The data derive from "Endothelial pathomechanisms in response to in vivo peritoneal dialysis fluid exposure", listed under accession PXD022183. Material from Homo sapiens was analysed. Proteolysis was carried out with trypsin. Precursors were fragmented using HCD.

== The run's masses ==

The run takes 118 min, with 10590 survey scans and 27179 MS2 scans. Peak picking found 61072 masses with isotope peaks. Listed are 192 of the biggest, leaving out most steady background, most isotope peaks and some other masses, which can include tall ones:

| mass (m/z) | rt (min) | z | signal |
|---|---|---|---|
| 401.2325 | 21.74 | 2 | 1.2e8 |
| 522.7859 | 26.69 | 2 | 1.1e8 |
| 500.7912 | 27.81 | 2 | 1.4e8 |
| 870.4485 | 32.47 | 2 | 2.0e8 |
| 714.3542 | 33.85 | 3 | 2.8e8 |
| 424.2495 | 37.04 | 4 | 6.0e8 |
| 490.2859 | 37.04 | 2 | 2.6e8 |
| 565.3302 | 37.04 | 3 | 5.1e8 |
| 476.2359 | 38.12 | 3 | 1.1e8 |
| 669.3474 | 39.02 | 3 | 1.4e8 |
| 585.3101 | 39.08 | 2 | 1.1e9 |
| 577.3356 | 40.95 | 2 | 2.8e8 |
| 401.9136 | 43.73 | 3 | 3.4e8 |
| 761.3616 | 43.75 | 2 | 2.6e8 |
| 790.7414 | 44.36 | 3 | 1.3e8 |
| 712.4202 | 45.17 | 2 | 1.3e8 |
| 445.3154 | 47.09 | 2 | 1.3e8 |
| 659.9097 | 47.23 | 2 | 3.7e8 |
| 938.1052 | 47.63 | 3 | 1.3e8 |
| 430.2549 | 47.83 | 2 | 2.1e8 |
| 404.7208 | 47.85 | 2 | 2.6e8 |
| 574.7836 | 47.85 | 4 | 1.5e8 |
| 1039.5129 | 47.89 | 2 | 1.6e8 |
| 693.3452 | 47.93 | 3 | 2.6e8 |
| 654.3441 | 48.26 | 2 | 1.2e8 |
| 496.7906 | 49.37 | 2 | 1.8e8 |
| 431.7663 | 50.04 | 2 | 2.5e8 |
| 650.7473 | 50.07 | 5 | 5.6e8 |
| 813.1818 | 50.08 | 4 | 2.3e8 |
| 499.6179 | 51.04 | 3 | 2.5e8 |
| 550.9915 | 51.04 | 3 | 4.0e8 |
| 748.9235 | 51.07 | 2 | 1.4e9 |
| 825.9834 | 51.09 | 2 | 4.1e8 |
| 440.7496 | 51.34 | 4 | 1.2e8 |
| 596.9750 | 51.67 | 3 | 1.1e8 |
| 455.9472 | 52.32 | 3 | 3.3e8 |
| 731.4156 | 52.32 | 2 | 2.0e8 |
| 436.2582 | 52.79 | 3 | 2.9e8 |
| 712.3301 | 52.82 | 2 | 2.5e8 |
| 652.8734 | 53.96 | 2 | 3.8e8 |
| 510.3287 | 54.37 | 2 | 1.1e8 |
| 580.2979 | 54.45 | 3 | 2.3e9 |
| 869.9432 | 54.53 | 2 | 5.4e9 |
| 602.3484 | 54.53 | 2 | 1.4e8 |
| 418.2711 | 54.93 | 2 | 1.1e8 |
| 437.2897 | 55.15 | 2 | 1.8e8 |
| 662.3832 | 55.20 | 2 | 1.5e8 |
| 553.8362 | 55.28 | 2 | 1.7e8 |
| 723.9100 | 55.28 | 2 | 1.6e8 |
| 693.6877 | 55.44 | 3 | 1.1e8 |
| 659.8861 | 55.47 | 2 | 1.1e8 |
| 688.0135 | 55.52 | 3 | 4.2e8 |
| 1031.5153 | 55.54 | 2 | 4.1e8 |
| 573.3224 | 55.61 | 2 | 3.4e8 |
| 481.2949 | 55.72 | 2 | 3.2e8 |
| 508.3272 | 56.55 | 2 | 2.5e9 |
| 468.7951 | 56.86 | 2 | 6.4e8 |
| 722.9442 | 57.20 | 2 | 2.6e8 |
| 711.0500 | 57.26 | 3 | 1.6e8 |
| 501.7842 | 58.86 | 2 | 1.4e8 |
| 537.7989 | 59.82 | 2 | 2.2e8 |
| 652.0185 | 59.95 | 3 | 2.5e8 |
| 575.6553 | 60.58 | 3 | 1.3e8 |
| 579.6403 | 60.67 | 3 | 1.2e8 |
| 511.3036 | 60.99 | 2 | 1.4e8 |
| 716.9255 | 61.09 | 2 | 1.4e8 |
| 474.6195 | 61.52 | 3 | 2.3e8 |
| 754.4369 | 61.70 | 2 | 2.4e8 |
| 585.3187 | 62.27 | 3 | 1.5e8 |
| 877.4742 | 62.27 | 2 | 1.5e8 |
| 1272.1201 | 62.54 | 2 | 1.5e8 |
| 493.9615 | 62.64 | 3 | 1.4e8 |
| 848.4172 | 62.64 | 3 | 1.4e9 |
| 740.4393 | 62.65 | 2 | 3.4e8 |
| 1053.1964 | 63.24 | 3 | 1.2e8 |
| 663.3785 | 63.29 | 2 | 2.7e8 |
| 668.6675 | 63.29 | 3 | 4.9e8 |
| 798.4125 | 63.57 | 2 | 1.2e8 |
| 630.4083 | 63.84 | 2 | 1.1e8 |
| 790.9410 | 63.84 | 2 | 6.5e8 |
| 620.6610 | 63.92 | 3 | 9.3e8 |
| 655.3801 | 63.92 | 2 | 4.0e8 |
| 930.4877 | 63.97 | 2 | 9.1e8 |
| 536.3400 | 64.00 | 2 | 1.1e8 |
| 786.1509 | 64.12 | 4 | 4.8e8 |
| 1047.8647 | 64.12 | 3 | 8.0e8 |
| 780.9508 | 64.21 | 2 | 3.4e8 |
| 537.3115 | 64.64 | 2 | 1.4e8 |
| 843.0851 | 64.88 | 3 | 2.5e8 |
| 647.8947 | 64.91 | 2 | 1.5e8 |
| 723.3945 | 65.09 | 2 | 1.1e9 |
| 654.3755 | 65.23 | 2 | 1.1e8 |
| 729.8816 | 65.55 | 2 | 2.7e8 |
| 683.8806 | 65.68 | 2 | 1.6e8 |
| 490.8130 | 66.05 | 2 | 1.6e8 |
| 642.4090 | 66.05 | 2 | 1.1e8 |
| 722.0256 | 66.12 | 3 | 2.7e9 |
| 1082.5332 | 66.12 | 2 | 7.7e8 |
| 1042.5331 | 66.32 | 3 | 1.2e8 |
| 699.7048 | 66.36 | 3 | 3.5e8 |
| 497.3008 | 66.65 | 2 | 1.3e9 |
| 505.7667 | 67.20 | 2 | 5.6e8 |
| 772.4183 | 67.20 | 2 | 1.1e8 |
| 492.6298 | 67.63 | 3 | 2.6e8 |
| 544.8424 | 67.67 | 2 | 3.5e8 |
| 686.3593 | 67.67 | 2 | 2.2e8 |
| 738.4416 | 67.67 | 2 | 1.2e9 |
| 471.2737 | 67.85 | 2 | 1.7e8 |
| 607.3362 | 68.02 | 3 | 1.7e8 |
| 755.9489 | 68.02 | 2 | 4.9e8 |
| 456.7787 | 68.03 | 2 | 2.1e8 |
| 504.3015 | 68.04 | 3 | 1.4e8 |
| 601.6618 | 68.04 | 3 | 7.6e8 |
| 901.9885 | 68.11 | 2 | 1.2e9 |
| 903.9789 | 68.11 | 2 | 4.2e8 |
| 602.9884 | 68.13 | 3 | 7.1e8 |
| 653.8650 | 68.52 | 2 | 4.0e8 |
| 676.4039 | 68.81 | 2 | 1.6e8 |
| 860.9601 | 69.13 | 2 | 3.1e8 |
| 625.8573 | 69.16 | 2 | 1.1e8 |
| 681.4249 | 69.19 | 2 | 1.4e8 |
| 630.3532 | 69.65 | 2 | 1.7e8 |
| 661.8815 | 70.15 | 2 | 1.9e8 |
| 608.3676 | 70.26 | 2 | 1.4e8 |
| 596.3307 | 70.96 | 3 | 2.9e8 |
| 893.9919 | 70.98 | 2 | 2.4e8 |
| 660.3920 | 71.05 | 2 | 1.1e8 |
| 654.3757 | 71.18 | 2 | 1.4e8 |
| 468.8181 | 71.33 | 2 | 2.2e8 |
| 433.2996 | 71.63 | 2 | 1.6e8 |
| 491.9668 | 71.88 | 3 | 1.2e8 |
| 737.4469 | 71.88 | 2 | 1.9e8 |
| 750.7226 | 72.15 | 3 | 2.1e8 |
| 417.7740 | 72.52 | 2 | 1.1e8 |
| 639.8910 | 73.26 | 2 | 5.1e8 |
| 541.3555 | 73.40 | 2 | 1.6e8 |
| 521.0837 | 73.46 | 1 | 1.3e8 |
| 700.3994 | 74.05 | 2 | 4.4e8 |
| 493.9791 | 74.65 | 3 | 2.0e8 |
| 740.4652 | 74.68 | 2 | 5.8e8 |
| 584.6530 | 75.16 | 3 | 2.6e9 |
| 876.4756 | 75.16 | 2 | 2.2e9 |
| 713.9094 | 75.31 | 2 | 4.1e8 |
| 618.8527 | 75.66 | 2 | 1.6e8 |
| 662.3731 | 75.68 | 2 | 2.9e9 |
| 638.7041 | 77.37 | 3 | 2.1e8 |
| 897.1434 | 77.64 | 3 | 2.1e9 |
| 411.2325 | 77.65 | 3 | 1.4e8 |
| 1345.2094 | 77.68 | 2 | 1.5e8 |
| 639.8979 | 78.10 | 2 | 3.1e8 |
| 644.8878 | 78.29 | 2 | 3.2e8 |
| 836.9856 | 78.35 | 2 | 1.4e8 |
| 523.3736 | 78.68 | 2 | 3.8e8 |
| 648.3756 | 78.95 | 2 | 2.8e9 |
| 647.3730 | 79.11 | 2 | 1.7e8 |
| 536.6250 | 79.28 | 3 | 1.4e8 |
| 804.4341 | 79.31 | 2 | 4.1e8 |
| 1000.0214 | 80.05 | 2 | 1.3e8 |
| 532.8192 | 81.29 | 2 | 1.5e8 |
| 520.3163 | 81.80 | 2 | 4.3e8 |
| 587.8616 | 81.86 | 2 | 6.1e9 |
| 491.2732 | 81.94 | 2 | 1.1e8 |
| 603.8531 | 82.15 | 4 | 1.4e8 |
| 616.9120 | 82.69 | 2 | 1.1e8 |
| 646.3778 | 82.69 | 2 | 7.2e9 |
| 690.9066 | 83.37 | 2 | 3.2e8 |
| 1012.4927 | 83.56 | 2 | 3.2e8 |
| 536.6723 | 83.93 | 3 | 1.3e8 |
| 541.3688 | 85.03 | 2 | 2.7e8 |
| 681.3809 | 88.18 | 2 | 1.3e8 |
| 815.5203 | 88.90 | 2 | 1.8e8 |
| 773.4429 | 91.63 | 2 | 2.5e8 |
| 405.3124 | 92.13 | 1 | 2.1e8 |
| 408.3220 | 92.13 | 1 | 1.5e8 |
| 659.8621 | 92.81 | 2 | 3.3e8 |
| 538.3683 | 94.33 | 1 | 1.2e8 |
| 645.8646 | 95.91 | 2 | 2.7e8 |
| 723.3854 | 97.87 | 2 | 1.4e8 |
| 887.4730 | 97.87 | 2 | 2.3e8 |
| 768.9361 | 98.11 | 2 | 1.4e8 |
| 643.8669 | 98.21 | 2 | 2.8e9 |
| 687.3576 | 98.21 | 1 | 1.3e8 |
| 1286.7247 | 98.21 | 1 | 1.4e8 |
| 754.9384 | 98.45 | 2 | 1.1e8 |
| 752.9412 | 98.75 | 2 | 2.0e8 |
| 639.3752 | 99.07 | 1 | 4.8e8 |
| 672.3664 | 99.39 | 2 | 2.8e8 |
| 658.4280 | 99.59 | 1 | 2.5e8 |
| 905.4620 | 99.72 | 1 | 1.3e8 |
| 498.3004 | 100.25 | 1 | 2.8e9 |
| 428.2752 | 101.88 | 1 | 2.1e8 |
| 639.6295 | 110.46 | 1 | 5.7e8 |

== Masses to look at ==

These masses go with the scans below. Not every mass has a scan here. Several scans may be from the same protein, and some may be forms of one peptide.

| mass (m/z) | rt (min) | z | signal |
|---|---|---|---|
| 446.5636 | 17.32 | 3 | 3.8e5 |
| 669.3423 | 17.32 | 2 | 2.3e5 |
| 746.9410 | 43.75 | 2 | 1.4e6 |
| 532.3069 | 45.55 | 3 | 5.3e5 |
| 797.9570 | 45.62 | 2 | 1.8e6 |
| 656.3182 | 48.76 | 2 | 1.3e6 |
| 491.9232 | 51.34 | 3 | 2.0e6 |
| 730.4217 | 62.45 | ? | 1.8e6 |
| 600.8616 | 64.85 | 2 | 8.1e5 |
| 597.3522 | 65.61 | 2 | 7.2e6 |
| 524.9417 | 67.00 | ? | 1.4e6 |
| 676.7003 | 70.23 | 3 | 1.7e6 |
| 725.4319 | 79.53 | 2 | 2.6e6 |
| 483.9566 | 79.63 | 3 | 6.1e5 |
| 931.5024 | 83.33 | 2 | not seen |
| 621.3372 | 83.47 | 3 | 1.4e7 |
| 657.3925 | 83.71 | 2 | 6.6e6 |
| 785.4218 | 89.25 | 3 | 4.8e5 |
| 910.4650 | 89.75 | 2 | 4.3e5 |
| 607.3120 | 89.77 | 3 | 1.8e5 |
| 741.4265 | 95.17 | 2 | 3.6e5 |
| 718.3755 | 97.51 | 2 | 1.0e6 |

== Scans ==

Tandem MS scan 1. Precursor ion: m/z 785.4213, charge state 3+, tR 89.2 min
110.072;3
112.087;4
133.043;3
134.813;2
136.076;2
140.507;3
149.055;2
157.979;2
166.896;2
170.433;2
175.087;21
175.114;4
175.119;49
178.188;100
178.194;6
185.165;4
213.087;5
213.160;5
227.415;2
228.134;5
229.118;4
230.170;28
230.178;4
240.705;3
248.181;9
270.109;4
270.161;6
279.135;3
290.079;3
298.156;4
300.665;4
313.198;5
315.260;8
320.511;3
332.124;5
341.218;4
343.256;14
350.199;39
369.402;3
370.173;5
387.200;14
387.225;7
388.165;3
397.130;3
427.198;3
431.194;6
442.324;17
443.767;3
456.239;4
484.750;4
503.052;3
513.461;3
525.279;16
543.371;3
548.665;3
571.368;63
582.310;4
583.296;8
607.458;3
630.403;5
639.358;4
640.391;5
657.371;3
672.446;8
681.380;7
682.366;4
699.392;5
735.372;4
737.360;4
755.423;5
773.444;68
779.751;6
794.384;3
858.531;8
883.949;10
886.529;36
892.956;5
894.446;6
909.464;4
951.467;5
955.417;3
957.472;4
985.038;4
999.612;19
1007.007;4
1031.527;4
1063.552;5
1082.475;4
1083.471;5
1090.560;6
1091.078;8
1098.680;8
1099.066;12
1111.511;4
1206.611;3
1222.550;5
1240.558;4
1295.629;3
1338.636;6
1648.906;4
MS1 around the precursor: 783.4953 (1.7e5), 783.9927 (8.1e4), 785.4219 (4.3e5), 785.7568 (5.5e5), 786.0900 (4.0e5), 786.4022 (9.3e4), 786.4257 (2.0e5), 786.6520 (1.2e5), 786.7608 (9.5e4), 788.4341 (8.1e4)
Proposed peptides:
1. [+229.1629]-LVEW[+15.9949]IIVQC[+57.0215]GPDVGRPDR (high)
Ion assignments: y1 = 175.119, y3 = 387.200, y5++ = 300.665, y6 = 699.392, y6++ = 350.199, y8++ = 456.239, y9++ = 484.750, b1 = 343.256, b2 = 442.324, b3 = 571.368, b4 = 773.444, b5 = 886.529, b6 = 999.612, b7 = 1098.680, y3-NH3 = 370.173, y5-H2O = 582.310, y5-NH3 = 583.296, y6-H2O = 681.380, y6-NH3 = 682.366, y8-NH3 = 894.446, y9-NH3 = 951.467, y12-NH3 = 1338.636, a1 = 315.260, a3 = 543.371, a5 = 858.531, prec-NH3+++ = 779.751, int. IV-CO = 185.165, int. PD = 213.087, int. IV = 213.160, int. VQ = 228.134, int. VE = 229.118, int. GPD = 270.109, int. VGR = 313.198, int. EW[+15.9949] = 332.124, int. IVQ = 341.218, int. VQC[+57.0215] = 388.165, int. VEW[+15.9949] = 431.194, int. PDVGR = 525.279, immonium R-NH3 = 112.087, immonium C(cam) = 133.043, intact tag = 230.170

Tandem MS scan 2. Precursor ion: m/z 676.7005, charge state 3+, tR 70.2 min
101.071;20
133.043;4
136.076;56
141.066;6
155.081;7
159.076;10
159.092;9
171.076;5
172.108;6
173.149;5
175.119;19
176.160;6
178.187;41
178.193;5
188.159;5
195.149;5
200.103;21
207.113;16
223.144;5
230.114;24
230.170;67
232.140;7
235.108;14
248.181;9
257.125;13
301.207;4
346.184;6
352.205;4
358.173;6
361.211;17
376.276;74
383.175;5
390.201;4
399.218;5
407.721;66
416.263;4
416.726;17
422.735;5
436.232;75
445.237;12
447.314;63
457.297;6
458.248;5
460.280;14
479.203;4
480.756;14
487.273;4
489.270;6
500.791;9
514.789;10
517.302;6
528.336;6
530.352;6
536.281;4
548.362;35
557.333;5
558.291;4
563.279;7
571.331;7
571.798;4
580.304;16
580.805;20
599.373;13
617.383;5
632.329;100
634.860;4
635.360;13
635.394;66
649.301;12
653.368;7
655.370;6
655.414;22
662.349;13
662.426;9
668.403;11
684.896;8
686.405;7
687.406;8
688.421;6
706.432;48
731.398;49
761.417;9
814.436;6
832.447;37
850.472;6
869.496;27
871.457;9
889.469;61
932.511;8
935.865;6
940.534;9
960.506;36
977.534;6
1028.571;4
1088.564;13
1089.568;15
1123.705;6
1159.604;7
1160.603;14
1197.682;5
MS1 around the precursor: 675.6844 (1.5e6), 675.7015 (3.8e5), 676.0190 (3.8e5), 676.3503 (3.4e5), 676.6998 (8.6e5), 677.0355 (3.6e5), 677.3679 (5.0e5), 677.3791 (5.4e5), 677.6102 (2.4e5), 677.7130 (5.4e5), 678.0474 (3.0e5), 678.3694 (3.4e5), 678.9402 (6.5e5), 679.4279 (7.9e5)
Proposed peptides:
1. [+229.1629]-MVGDVTGAQAYASTAK[+229.1629] (very high)
Ion assignments: y1 = 376.276, y2 = 447.314, y3 = 548.362, y4 = 635.394, y5 = 706.432, y6 = 869.496, y7 = 940.534, b1 = 361.211, b2 = 460.280, b3 = 517.302, b4 = 632.329, b5 = 731.398, b6 = 832.447, b7 = 889.469, b8 = 960.506, b9 = 1088.564, b10 = 1159.604, y3-H2O = 530.352, y4-H2O = 617.383, y5-H2O = 688.421, b6-H2O = 814.436, b7-H2O = 871.457, a8 = 932.511, int. TG-H2O = 141.066, int. TG = 159.076, int. AQ-CO = 172.108, int. AQ = 200.103, int. AY-CO = 207.113, int. TGA = 230.114, int. AY = 235.108, int. GAQ = 257.125, int. TGAQ = 358.173, immonium Q = 101.071, immonium Y = 136.076, intact tag = 230.170, b9 13C = 1089.568

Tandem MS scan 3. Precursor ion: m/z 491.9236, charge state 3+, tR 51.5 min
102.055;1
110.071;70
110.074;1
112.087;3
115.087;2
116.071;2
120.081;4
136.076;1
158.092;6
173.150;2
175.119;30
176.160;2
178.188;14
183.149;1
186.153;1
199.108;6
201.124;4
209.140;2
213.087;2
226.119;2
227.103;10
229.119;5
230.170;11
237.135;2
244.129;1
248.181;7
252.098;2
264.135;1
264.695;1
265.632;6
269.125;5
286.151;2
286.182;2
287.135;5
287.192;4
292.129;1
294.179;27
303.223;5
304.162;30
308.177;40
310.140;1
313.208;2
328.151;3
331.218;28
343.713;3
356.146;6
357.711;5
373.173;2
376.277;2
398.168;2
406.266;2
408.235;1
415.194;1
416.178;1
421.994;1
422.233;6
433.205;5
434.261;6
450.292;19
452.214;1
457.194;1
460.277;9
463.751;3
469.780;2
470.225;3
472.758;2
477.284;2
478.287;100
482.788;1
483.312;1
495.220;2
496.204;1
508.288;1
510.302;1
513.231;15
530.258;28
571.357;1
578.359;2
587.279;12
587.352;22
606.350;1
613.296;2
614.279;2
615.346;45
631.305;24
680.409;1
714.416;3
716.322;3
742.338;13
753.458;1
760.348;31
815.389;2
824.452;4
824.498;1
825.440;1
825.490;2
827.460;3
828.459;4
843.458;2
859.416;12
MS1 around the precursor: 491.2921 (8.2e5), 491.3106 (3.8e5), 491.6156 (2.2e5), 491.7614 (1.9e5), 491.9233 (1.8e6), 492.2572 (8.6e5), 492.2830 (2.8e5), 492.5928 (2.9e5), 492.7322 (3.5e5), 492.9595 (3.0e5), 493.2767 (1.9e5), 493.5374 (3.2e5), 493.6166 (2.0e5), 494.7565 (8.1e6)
Proposed peptides:
1. [+229.1629]-TFHVETPEER (very high)
Ion assignments: y1 = 175.119, y2 = 304.162, y3 = 433.205, y4 = 530.258, y4++ = 265.632, y5 = 631.305, y6 = 760.348, y7 = 859.416, b1 = 331.218, b2 = 478.287, b3 = 615.346, b3++ = 308.177, b4 = 714.416, b4++ = 357.711, b5 = 843.458, b5++ = 422.233, b6++ = 472.758, y1-NH3 = 158.092, y2-H2O = 286.151, y2-NH3 = 287.135, y3-H2O = 415.194, y3-NH3 = 416.178, y4-NH3 = 513.231, y5-H2O = 613.296, y5-NH3 = 614.279, y6-H2O = 742.338, b2-H2O = 460.277, b5-H2O = 825.440, b6-H2O++ = 463.751, a1 = 303.223, a2 = 450.292, a3 = 587.352, int. TP = 199.108, int. VE-CO = 201.124, int. HV-CO = 209.140, int. PE = 227.103, int. VE = 229.119, int. HV = 237.135, int. ETP-H2O = 310.140, int. ETP = 328.151, int. PEE = 356.146, int. ETPE = 457.194, immonium E = 102.055, immonium H = 110.071, immonium R-NH3 = 112.087, immonium F = 120.081, intact tag = 230.170

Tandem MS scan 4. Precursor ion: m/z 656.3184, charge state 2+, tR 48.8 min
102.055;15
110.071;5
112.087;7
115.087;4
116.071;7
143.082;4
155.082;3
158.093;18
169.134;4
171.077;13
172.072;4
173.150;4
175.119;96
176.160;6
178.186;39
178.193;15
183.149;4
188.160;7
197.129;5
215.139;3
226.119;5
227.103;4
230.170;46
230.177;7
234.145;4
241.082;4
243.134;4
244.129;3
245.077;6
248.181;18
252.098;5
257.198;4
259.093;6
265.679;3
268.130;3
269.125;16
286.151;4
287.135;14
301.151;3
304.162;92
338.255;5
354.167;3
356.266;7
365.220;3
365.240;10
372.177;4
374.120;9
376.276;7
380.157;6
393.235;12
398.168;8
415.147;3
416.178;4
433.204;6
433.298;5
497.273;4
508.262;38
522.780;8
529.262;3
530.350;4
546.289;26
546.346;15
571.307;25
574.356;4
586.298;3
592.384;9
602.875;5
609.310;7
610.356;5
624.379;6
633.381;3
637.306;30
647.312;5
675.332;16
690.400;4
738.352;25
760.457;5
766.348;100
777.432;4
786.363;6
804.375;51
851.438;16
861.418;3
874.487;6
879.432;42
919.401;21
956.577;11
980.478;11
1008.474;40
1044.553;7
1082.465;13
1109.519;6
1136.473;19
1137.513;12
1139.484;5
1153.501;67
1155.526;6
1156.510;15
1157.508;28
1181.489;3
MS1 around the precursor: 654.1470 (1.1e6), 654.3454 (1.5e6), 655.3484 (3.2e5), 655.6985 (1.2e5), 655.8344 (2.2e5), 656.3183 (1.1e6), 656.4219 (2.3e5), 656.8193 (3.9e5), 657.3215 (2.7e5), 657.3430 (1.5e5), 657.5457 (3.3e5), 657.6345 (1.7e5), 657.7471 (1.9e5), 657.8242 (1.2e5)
Proposed peptides:
1. [+229.1629]-YDEELEER (very high)
Ion assignments: y1 = 175.119, y2 = 304.162, y3 = 433.204, y4 = 546.289, y5 = 675.332, y6 = 804.375, y7 = 919.401, b1 = 393.235, b2 = 508.262, b3 = 637.306, b4 = 766.348, b5 = 879.432, b6 = 1008.474, b7 = 1137.513, y1-NH3 = 158.093, y2-H2O = 286.151, y2-NH3 = 287.135, y3-NH3 = 416.178, y4-NH3 = 529.262, y6-H2O = 786.363, b5-H2O = 861.418, a1 = 365.240, a3 = 609.310, a4 = 738.352, a5 = 851.438, a6 = 980.478, a7 = 1109.519, prec-H2O++ = 647.312, int. EL-CO = 215.139, int. EE-H2O = 241.082, int. EL = 243.134, int. DE = 245.077, int. EE = 259.093, int. EEL-H2O = 354.167, int. EEL = 372.177, int. DEE = 374.120, immonium E = 102.055, immonium R-NH3 = 112.087, intact tag = 230.170

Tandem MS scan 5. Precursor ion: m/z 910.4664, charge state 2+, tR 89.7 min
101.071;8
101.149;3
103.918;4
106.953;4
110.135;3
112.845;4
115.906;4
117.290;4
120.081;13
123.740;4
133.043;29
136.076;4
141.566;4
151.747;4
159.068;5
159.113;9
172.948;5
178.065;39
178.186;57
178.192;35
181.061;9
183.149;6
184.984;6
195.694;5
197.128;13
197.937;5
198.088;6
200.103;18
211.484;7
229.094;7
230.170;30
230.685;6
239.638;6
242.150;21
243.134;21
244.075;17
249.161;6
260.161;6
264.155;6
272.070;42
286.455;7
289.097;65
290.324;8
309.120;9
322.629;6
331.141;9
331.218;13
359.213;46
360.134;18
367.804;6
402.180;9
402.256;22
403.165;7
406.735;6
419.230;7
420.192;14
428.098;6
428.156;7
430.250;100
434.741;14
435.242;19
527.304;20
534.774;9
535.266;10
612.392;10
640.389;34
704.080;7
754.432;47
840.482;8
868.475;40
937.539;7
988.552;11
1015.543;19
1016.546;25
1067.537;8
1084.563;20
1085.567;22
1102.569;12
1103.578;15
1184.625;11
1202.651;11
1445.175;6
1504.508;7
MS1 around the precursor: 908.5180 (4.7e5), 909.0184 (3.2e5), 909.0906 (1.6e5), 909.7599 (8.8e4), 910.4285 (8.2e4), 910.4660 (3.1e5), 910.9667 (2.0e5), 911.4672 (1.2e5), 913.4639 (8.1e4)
Proposed peptides:
1. [+229.1629]-EAPLNNFSVAQC[+57.0215]QL (very high)
Ion assignments: y2 = 260.161, y3 = 420.192, b1 = 359.213, b2 = 430.250, b3 = 527.304, b4 = 640.389, b5 = 754.432, b6 = 868.475, b7 = 1015.543, b8 = 1102.569, y2-H2O = 242.150, y2-NH3 = 243.134, y3-H2O = 402.180, y3-NH3 = 403.165, b8-H2O = 1084.563, b9-NH3 = 1184.625, a1 = 331.218, a2 = 402.256, a4 = 612.392, a6 = 840.482, int. AQC[+57.0215] = 360.134, immonium Q = 101.071, immonium F = 120.081, immonium C(cam) = 133.043, intact tag = 230.170, b8-H2O 13C = 1085.567, b8 13C = 1103.578

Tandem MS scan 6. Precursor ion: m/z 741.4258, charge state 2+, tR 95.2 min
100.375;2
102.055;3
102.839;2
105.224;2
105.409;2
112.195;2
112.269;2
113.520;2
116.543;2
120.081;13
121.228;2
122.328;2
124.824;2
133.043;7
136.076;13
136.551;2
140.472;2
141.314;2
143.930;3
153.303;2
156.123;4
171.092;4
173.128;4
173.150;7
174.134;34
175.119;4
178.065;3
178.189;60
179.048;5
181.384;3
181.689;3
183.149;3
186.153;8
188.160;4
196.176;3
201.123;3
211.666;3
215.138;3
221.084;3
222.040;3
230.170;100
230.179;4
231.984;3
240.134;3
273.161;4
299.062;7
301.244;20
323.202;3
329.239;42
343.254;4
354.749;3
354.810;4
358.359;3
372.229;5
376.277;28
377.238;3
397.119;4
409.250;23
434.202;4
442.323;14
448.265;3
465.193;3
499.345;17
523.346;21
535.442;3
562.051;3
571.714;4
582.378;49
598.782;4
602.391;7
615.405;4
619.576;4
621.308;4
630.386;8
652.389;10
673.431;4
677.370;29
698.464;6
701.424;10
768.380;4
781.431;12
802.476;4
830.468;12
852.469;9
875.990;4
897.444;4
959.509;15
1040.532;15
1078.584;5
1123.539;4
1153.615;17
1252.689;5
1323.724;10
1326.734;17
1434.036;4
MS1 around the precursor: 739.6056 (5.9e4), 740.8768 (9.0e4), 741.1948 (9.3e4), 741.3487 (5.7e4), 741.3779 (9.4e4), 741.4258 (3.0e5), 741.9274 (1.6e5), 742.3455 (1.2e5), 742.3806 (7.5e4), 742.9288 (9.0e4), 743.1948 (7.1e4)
Proposed peptides:
1. [+229.1629]-VLGMAEEFK[+229.1629] (very high)
Ion assignments: y1 = 376.277, y2 = 523.346, y3 = 652.389, y4 = 781.431, y5 = 852.469, y7 = 1040.532, y8 = 1153.615, b1 = 329.239, b2 = 442.323, b3 = 499.345, b4 = 630.386, b5 = 701.424, b6 = 830.468, b7 = 959.509, a1 = 301.244, a4 = 602.391, a5 = 673.431, a6 = 802.476, immonium E = 102.055, immonium F = 120.081, intact tag = 230.170

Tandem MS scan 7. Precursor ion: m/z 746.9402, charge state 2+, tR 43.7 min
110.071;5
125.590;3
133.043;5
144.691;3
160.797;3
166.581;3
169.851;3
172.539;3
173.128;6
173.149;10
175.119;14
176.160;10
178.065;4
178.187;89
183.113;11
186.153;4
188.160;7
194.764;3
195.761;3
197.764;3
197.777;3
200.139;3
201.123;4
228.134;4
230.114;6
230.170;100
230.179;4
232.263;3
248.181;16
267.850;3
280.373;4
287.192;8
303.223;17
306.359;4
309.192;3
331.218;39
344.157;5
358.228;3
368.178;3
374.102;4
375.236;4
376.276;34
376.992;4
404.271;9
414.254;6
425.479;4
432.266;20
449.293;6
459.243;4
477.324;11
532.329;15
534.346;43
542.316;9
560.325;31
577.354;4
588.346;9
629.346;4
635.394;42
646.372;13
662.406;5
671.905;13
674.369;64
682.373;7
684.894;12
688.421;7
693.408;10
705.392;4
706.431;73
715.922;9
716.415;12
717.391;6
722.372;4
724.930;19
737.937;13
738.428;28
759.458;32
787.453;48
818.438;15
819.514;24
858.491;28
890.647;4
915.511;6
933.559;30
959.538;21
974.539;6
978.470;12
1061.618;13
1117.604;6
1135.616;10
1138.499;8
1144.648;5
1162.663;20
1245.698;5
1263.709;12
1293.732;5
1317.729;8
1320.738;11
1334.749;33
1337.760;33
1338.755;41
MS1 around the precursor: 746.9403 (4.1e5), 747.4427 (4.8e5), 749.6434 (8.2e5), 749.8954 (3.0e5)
Proposed peptides:
1. [+229.1629]-TTQNIATGTK[+229.1629] (very high)
Ion assignments: y1 = 376.276, y2 = 477.324, y3 = 534.346, y4 = 635.394, y5 = 706.431, y6 = 819.514, y7 = 933.559, y8 = 1061.618, y9 = 1162.663, b1 = 331.218, b2 = 432.266, b3 = 560.325, b4 = 674.369, b5 = 787.453, b6 = 858.491, b7 = 959.538, b9 = 1117.604, y5-H2O = 688.421, y9-H2O = 1144.648, b2-H2O = 414.254, b3-H2O = 542.316, a1 = 303.223, a2 = 404.271, a3 = 532.329, a4 = 646.372, a5 = 759.458, prec-H2O++ = 737.937, prec-NH3++ = 738.428, int. NI-CO = 200.139, int. NI = 228.134, int. TQ = 230.114, int. TQN = 344.157, intact tag = 230.170

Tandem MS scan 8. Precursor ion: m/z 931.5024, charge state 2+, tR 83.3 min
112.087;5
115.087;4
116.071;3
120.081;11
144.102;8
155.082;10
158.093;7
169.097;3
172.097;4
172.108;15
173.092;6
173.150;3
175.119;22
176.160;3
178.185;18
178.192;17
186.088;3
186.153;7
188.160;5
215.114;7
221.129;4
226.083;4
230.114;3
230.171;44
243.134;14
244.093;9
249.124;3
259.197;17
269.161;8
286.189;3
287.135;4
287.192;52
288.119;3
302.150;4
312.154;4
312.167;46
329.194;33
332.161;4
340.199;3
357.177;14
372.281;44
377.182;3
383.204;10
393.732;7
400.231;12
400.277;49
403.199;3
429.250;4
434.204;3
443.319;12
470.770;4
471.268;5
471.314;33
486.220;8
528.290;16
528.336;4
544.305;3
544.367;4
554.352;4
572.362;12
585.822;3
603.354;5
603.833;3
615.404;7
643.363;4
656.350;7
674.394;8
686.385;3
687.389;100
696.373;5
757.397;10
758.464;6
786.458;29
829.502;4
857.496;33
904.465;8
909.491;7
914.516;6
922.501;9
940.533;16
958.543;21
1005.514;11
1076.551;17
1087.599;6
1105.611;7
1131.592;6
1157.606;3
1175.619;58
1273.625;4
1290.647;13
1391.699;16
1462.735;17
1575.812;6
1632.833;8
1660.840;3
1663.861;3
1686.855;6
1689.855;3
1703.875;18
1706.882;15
Proposed peptides:
1. [+229.1629]-GLATDVATFTQGAAPGR (very high)
Ion assignments: y1 = 175.119, y3 = 329.194, y4 = 400.231, y5 = 471.268, y6 = 528.290, y7 = 656.350, y8 = 757.397, y9 = 904.465, y10 = 1005.514, y11 = 1076.551, y12 = 1175.619, y13 = 1290.647, y14 = 1391.699, y15 = 1462.735, y16 = 1575.812, b1 = 287.192, b2 = 400.277, b3 = 471.314, b4 = 572.362, b5 = 687.389, b6 = 786.458, b7 = 857.496, b8 = 958.543, b9 = 1105.611, y1-NH3 = 158.093, y2-NH3 = 215.114, y3-NH3 = 312.167, y4-NH3 = 383.204, y12-H2O = 1157.606, y13-NH3 = 1273.625, b4-H2O = 554.352, b8-H2O = 940.533, b9-H2O = 1087.599, a1 = 259.197, a2 = 372.281, a3 = 443.319, a4 = 544.367, a6 = 758.464, a7 = 829.502, prec-H2O++ = 922.501, int. PG = 155.082, int. AP = 169.097, int. AT = 173.092, int. QG = 186.088, int. TF-CO = 221.129, int. TQ = 230.114, int. TF = 249.124, int. TQG = 287.135, int. ATD = 288.119, int. FTQ = 377.182, int. FTQG = 434.204, immonium R-NH3 = 112.087, immonium F = 120.081, intact tag = 230.171

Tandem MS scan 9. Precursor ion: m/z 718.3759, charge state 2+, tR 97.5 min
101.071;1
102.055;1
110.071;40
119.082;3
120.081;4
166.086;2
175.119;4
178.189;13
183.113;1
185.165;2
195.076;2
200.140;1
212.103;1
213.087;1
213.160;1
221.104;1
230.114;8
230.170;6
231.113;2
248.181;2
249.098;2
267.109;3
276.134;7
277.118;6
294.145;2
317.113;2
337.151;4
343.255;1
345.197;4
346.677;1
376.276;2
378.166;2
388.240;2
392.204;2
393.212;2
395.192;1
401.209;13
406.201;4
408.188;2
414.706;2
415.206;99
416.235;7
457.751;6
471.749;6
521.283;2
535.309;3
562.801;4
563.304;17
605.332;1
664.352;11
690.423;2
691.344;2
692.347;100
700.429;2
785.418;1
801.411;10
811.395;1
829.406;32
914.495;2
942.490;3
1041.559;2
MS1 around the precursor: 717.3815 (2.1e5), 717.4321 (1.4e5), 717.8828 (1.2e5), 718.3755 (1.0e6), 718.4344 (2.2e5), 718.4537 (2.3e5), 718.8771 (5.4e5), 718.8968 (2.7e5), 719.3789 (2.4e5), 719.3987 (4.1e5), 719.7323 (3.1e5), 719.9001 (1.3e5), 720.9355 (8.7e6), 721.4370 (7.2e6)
Proposed peptides:
1. [+229.1629]-DAFEHIVTQF (very high)
Ion assignments: y1 = 166.086, y2 = 294.145, y3 = 395.192, b1 = 345.197, b2 = 416.235, b3 = 563.304, b4 = 692.347, b5 = 829.406, b5++ = 415.206, b6 = 942.490, b6++ = 471.749, b7 = 1041.559, b7++ = 521.283, y2-H2O = 276.134, y2-NH3 = 277.118, y3-NH3 = 378.166, b5-H2O = 811.395, b5-H2O++ = 406.201, b8-H2O++ = 562.801, a2 = 388.240, a3 = 535.309, a4 = 664.352, a5 = 801.411, a6 = 914.495, int. IV-CO = 185.165, int. TQ-H2O = 212.103, int. IV = 213.160, int. TQ = 230.114, int. EH-H2O = 249.098, int. EH = 267.109, immonium Q = 101.071, immonium E = 102.055, immonium H = 110.071, immonium F = 120.081, intact tag = 230.170

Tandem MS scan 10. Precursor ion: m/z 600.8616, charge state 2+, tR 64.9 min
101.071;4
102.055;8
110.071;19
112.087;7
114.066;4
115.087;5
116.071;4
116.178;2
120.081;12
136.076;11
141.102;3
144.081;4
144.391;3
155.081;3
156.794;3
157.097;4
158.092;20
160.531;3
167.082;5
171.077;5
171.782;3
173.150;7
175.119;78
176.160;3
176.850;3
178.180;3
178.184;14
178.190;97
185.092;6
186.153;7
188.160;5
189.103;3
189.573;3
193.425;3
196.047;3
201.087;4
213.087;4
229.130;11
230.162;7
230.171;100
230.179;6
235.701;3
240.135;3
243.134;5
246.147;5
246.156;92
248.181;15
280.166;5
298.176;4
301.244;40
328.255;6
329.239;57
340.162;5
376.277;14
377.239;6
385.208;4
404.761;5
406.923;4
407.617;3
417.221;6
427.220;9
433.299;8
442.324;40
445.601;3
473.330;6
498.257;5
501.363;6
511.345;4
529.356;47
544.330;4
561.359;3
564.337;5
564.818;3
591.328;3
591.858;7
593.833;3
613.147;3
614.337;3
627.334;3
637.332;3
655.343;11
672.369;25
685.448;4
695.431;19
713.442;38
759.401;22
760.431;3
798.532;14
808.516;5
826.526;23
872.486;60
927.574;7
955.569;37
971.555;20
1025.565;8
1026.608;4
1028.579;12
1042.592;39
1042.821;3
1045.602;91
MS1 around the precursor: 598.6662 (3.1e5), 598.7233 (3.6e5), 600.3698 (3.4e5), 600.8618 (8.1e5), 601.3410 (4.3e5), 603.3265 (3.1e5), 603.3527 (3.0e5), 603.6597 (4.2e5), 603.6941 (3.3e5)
Proposed peptides:
1. [+229.1629]-VLSPSLEAR (very high)
Ion assignments: y1 = 175.119, y2 = 246.156, y6 = 672.369, y7 = 759.401, y8 = 872.486, b1 = 329.239, b2 = 442.324, b3 = 529.356, b5 = 713.442, b6 = 826.526, b7 = 955.569, b8 = 1026.608, y1-NH3 = 158.092, y2-NH3 = 229.130, y6-NH3 = 655.343, b3-H2O = 511.345, b5-H2O = 695.431, b6-H2O = 808.516, a1 = 301.244, a3 = 501.363, a5 = 685.448, a6 = 798.532, a7 = 927.574, prec-H2O++ = 591.858, int. SP-CO = 157.097, int. SP-H2O = 167.082, int. SP = 185.092, int. EA = 201.087, int. LE = 243.134, int. LSP-H2O = 280.166, int. LSP = 298.176, int. LSPS = 385.208, int. PSLE = 427.220, int. PSLEA = 498.257, immonium E = 102.055, immonium R-NH3 = 112.087, intact tag = 230.171

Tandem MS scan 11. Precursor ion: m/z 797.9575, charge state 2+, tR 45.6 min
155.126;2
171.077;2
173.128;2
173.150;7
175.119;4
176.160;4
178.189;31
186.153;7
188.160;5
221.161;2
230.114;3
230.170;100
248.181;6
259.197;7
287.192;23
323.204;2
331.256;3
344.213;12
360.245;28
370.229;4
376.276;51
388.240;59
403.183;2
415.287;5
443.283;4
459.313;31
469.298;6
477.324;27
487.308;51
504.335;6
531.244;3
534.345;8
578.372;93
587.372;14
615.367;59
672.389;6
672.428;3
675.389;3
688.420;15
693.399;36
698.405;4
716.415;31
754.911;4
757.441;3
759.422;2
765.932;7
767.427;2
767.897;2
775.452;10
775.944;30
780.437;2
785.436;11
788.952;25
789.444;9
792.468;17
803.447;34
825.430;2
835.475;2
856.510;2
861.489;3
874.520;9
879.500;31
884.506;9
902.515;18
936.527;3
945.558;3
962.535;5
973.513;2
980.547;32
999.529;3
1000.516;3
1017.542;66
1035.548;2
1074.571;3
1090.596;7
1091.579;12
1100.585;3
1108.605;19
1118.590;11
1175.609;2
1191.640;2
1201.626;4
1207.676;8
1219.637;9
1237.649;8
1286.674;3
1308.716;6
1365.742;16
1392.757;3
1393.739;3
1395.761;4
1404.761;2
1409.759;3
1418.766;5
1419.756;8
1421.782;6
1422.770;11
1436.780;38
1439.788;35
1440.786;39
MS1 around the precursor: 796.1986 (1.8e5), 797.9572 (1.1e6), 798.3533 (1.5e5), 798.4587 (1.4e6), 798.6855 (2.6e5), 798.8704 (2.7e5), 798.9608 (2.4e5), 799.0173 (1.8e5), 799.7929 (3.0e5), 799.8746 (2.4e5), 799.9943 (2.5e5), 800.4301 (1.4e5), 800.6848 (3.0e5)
Proposed peptides:
1. [+229.1629]-GTVQTSVDTTK[+229.1629] (very high)
Ion assignments: y1 = 376.276, y2 = 477.324, y3 = 578.372, y4 = 693.399, y5 = 792.468, y6 = 879.500, y7 = 980.547, y8 = 1108.605, y9 = 1207.676, y10 = 1308.716, b1 = 287.192, b2 = 388.240, b3 = 487.308, b4 = 615.367, b5 = 716.415, b6 = 803.447, b7 = 902.515, b8 = 1017.542, b9 = 1118.590, b10 = 1219.637, y4-H2O = 675.389, y6-H2O = 861.489, y7-H2O = 962.535, y8-H2O = 1090.596, y8-NH3 = 1091.579, b2-H2O = 370.229, b3-H2O = 469.298, b5-H2O = 698.405, b6-H2O = 785.436, b7-H2O = 884.506, b8-H2O = 999.529, b8-NH3 = 1000.516, b9-H2O = 1100.585, b10-H2O = 1201.626, a1 = 259.197, a2 = 360.245, a3 = 459.313, a4 = 587.372, a5 = 688.420, a6 = 775.452, a7 = 874.520, a10 = 1191.640, prec-H2O++ = 788.952, prec-NH3++ = 789.444, int. QT = 230.114, int. TSVD = 403.183, intact tag = 230.170

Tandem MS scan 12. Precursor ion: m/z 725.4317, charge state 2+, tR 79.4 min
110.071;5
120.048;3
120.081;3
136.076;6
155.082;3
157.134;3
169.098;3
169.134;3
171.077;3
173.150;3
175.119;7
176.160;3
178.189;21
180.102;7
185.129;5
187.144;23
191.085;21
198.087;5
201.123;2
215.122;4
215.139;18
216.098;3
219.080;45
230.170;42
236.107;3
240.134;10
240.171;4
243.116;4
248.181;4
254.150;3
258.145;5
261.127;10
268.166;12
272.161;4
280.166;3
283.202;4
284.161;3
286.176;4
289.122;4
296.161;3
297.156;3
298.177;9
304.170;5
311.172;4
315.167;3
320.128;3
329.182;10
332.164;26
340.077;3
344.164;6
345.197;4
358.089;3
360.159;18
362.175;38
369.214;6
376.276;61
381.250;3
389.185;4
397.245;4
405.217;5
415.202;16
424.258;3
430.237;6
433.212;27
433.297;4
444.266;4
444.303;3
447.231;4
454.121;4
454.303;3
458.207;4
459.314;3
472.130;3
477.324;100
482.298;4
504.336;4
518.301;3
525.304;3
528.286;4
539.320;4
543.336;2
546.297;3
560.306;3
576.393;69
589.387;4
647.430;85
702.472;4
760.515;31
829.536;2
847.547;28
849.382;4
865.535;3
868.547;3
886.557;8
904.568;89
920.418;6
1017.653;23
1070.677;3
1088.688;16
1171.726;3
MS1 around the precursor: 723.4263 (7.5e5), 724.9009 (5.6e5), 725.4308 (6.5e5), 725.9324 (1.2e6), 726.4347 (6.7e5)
Proposed peptides:
1. TLM[+15.9949]ALGSLAVTK[+229.1629] (very high)
Ion assignments: y1 = 376.276, y2 = 477.324, y3 = 576.393, y4 = 647.430, y5 = 760.515, y6 = 847.547, y7 = 904.568, y8 = 1017.653, y9 = 1088.688, b2 = 215.139, b3 = 362.175, b4 = 433.212, b5 = 546.297, y2-H2O = 459.314, y6-H2O = 829.536, y7-H2O = 886.557, y9-H2O = 1070.677, y10-CH4SO = 1171.726, b3-CH4SO = 298.177, b3-H2O = 344.164, b4-CH4SO = 369.214, b4-H2O = 415.202, b5-CH4SO = 482.298, b5-H2O = 528.286, b6-CH4SO = 539.320, a2 = 187.144, a4 = 405.217, a5 = 518.301, int. AL-CO = 157.134, int. AL = 185.129, int. M[+15.9949]A-CO = 191.085, int. SL = 201.123, int. M[+15.9949]A = 219.080, int. LGS-H2O = 240.134, int. SLA-H2O = 254.150, int. LGS = 258.145, int. LM[+15.9949] = 261.127, int. SLA = 272.161, int. ALGS = 329.182, int. LM[+15.9949]A = 332.164, int. M[+15.9949]ALG = 389.185, intact tag = 230.170

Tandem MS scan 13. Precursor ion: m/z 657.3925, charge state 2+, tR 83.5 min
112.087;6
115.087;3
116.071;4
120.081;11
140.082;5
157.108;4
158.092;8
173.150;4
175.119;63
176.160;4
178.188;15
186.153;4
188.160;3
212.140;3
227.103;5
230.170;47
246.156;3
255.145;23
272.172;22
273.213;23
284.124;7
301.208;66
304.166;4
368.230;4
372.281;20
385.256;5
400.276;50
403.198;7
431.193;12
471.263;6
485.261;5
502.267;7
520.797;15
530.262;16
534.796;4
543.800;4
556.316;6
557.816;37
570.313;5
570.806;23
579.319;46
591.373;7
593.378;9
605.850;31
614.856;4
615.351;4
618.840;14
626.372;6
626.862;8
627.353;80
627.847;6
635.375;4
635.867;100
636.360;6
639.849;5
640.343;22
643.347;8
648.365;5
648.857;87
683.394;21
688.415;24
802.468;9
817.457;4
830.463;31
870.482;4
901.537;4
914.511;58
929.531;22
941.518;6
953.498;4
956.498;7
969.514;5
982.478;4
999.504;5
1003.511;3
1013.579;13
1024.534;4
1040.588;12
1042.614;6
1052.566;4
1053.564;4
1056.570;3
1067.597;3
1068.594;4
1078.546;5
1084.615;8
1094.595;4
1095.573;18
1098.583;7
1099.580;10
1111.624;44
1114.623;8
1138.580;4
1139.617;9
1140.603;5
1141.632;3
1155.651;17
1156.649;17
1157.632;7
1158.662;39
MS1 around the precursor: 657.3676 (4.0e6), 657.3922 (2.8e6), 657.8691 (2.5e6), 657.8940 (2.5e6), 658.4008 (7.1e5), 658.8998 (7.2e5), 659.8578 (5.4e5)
Proposed peptides:
1. [+229.1629]-AVPEGFVIPR (very high)
Ion assignments: y1 = 175.119, y2 = 272.172, y3 = 385.256, y6 = 688.415, y7 = 817.457, y8 = 914.511, y9 = 1013.579, b1 = 301.208, b2 = 400.276, b4 = 626.372, b5 = 683.394, b6 = 830.463, b7 = 929.531, b8 = 1042.614, y1-H2O = 157.108, y1-NH3 = 158.092, y2-NH3 = 255.145, y3-NH3 = 368.230, a1 = 273.213, a2 = 372.281, a6 = 802.468, a7 = 901.537, int. PEG = 284.124, int. GFV = 304.166, int. PEGF = 431.193, int. PEGFV = 530.262, int. PEGFVI = 643.347, immonium R-NH3 = 112.087, immonium F = 120.081, intact tag = 230.170

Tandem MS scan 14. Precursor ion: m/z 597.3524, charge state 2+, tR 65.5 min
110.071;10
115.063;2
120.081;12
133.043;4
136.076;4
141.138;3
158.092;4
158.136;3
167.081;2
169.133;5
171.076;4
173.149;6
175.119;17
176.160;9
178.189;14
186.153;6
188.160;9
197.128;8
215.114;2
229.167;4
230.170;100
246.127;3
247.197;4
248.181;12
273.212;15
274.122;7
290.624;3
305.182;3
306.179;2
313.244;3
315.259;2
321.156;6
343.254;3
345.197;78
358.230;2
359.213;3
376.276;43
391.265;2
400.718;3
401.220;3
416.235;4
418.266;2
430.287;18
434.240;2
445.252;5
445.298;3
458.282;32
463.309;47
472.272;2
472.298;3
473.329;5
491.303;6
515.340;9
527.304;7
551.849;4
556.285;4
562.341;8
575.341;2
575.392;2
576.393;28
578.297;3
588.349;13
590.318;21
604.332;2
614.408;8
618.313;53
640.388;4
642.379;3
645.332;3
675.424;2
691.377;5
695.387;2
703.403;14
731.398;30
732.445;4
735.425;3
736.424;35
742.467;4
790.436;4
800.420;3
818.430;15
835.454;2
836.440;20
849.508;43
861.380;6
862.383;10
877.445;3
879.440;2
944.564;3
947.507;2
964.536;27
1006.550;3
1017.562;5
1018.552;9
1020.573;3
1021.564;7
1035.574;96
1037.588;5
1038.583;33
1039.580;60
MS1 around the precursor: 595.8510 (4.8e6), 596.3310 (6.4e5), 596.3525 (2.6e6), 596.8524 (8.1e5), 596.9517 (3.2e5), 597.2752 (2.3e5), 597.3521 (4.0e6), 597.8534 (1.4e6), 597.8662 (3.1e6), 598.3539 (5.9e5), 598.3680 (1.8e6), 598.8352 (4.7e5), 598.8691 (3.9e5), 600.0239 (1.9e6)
Proposed peptides:
1. [+229.1629]-EGMALSK[+229.1629] (moderate)
Ion assignments: y1 = 376.276, y2 = 463.309, y3 = 576.393, b1 = 359.213, b2 = 416.235, b4 = 618.313, b5 = 731.398, b6 = 818.430, y2-H2O = 445.298, b6-H2O = 800.420, a4 = 590.318, a5 = 703.403, a6 = 790.436, prec-H2O++ = 588.349, intact tag = 230.170

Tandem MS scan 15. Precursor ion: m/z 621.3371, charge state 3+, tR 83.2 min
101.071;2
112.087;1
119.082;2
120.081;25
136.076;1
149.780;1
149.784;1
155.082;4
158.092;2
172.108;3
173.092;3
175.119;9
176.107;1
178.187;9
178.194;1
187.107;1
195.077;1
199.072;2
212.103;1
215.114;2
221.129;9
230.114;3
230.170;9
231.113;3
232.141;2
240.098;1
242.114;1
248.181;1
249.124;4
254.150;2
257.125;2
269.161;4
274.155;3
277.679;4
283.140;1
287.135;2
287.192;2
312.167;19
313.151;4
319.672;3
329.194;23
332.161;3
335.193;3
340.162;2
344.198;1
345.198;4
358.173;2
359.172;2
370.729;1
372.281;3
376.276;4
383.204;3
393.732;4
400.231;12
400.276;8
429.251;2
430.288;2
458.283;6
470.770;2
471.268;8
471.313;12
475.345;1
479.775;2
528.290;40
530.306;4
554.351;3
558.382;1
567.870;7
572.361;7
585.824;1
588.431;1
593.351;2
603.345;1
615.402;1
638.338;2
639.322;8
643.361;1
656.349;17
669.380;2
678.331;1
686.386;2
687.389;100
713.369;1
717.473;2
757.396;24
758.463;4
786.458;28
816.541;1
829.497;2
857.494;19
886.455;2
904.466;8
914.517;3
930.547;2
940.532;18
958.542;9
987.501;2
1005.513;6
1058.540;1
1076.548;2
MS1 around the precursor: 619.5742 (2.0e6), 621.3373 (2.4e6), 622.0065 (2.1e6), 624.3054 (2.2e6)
The same neutral mass as scan 8, in a different charge state and at about the same time. Recurring here: scan 8's y4, y5, y6, y7, y8, y9, y10 and y11.
Proposed peptides:
1. [+229.1629]-GLATDVATFTQGAAPGR (very high)
Ion assignments: y1 = 175.119, y2 = 232.141, y3 = 329.194, y4 = 400.231, y5 = 471.268, y6 = 528.290, y7 = 656.349, y8 = 757.396, y9 = 904.466, y10 = 1005.513, y11 = 1076.548, b1 = 287.192, b2 = 400.276, b3 = 471.313, b4 = 572.361, b5 = 687.389, b6 = 786.458, b7 = 857.494, b8 = 958.542, y1-NH3 = 158.092, y2-NH3 = 215.114, y3-NH3 = 312.167, y4-NH3 = 383.204, y7-NH3 = 639.322, y9-H2O = 886.455, y10-H2O = 987.501, y11-H2O = 1058.540, b4-H2O = 554.351, b5-H2O = 669.380, b8-H2O = 940.532, a2 = 372.281, a6 = 758.463, a7 = 829.497, a8 = 930.547, int. PG = 155.082, int. AT = 173.092, int. TQ-H2O = 212.103, int. TF-CO = 221.129, int. TQ = 230.114, int. TF-H2O = 231.113, int. TF = 249.124, int. QGA = 257.125, int. TQG = 287.135, int. TQGA = 358.173, immonium Q = 101.071, immonium R-NH3 = 112.087, immonium F = 120.081, intact tag = 230.170

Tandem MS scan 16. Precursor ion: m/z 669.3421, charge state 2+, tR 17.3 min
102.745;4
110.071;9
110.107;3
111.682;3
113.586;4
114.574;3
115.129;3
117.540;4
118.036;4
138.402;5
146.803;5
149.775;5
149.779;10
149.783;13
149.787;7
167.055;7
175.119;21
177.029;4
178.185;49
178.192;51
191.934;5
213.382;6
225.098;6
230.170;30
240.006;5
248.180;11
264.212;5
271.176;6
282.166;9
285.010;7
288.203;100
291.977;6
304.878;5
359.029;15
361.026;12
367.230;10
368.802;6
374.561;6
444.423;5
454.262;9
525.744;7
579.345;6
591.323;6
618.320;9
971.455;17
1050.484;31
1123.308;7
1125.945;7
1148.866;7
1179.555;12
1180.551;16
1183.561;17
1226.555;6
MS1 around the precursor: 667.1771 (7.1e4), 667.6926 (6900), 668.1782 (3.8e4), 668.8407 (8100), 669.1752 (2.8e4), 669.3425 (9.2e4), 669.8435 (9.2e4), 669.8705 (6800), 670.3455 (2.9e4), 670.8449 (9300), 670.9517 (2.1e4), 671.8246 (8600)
Proposed peptides:
1. [+229.1629]-HSHESQDLR (very high)
Ion assignments: y1 = 175.119, y2 = 288.203, y5 = 618.320, y8 = 971.455, b1 = 367.230, b2 = 454.262, b3 = 591.323, b7 = 1050.484, b7++ = 525.744, y2-NH3 = 271.176, immonium H = 110.071, intact tag = 230.170

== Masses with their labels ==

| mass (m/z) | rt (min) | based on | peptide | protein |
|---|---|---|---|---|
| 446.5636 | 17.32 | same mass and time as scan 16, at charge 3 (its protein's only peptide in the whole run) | [+229.1629]-HSHESQDLR | HRG (rests on one peptide) |
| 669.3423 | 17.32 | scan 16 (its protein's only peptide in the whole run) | [+229.1629]-HSHESQDLR | HRG (rests on one peptide) |
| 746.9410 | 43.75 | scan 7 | [+229.1629]-TTQNIATGTK[+229.1629] | PLIN4 |
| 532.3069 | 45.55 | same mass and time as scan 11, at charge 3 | [+229.1629]-GTVQTSVDTTK[+229.1629] | PLIN4 |
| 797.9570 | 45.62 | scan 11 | [+229.1629]-GTVQTSVDTTK[+229.1629] | PLIN4 |
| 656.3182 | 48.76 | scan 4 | [+229.1629]-YDEELEER | TAGLN |
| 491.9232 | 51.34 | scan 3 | [+229.1629]-TFHVETPEER | AKT1 |
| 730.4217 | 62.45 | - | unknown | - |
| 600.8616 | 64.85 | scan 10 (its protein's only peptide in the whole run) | [+229.1629]-VLSPSLEAR | ATAD3A (or a close relative) (rests on one peptide) |
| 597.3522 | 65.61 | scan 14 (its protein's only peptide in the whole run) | [+229.1629]-EGMALSK[+229.1629] (uncertain) | OR6C65, if the peptide is right (rests on one peptide) |
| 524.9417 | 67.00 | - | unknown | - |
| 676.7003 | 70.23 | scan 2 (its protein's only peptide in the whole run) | [+229.1629]-MVGDVTGAQAYASTAK[+229.1629] | IFITM2 (or a close relative) (rests on one peptide) |
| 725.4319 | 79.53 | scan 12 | TLM[+15.9949]ALGSLAVTK[+229.1629] | TAGLN |
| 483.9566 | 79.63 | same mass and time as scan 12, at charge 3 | TLM[+15.9949]ALGSLAVTK[+229.1629] | TAGLN |
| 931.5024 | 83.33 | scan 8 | [+229.1629]-GLATDVATFTQGAAPGR | PLIN4 |
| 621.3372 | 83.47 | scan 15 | [+229.1629]-GLATDVATFTQGAAPGR | PLIN4 |
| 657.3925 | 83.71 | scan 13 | [+229.1629]-AVPEGFVIPR | NAMPT |
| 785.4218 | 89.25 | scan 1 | [+229.1629]-LVEW[+15.9949]IIVQC[+57.0215]GPDVGRPDR | TAGLN |
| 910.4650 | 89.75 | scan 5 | [+229.1629]-EAPLNNFSVAQC[+57.0215]QL | AKT1 |
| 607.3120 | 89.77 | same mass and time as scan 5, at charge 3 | [+229.1629]-EAPLNNFSVAQC[+57.0215]QL | AKT1 |
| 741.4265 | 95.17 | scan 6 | [+229.1629]-VLGMAEEFK[+229.1629] | HSDL2 |
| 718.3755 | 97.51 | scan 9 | [+229.1629]-DAFEHIVTQF | NAMPT |

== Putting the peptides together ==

- Scans 1, 4 and 12: 3 peptides of Transgelin (TAGLN, Q01995). These scans cover residues 22-47 and 129-140 of its 201 residues.
- Scans 3 and 5: 2 peptides of RAC-alpha serine/threonine-protein kinase (AKT1, P31749). These scans cover residues 49-62 and 87-96 of its 480 residues.
- Scans 7, 8, 11 and 15: 3 peptides of Perilipin-4 (PLIN4, Q96Q06). These scans cover residues 424-433, 713-723 and 1115-1131 of its 1371 residues.
- Scans 9 and 13: 2 peptides of Nicotinamide phosphoribosyltransferase (NAMPT, P43490). These scans cover residues 118-127 and 260-269 of its 491 residues.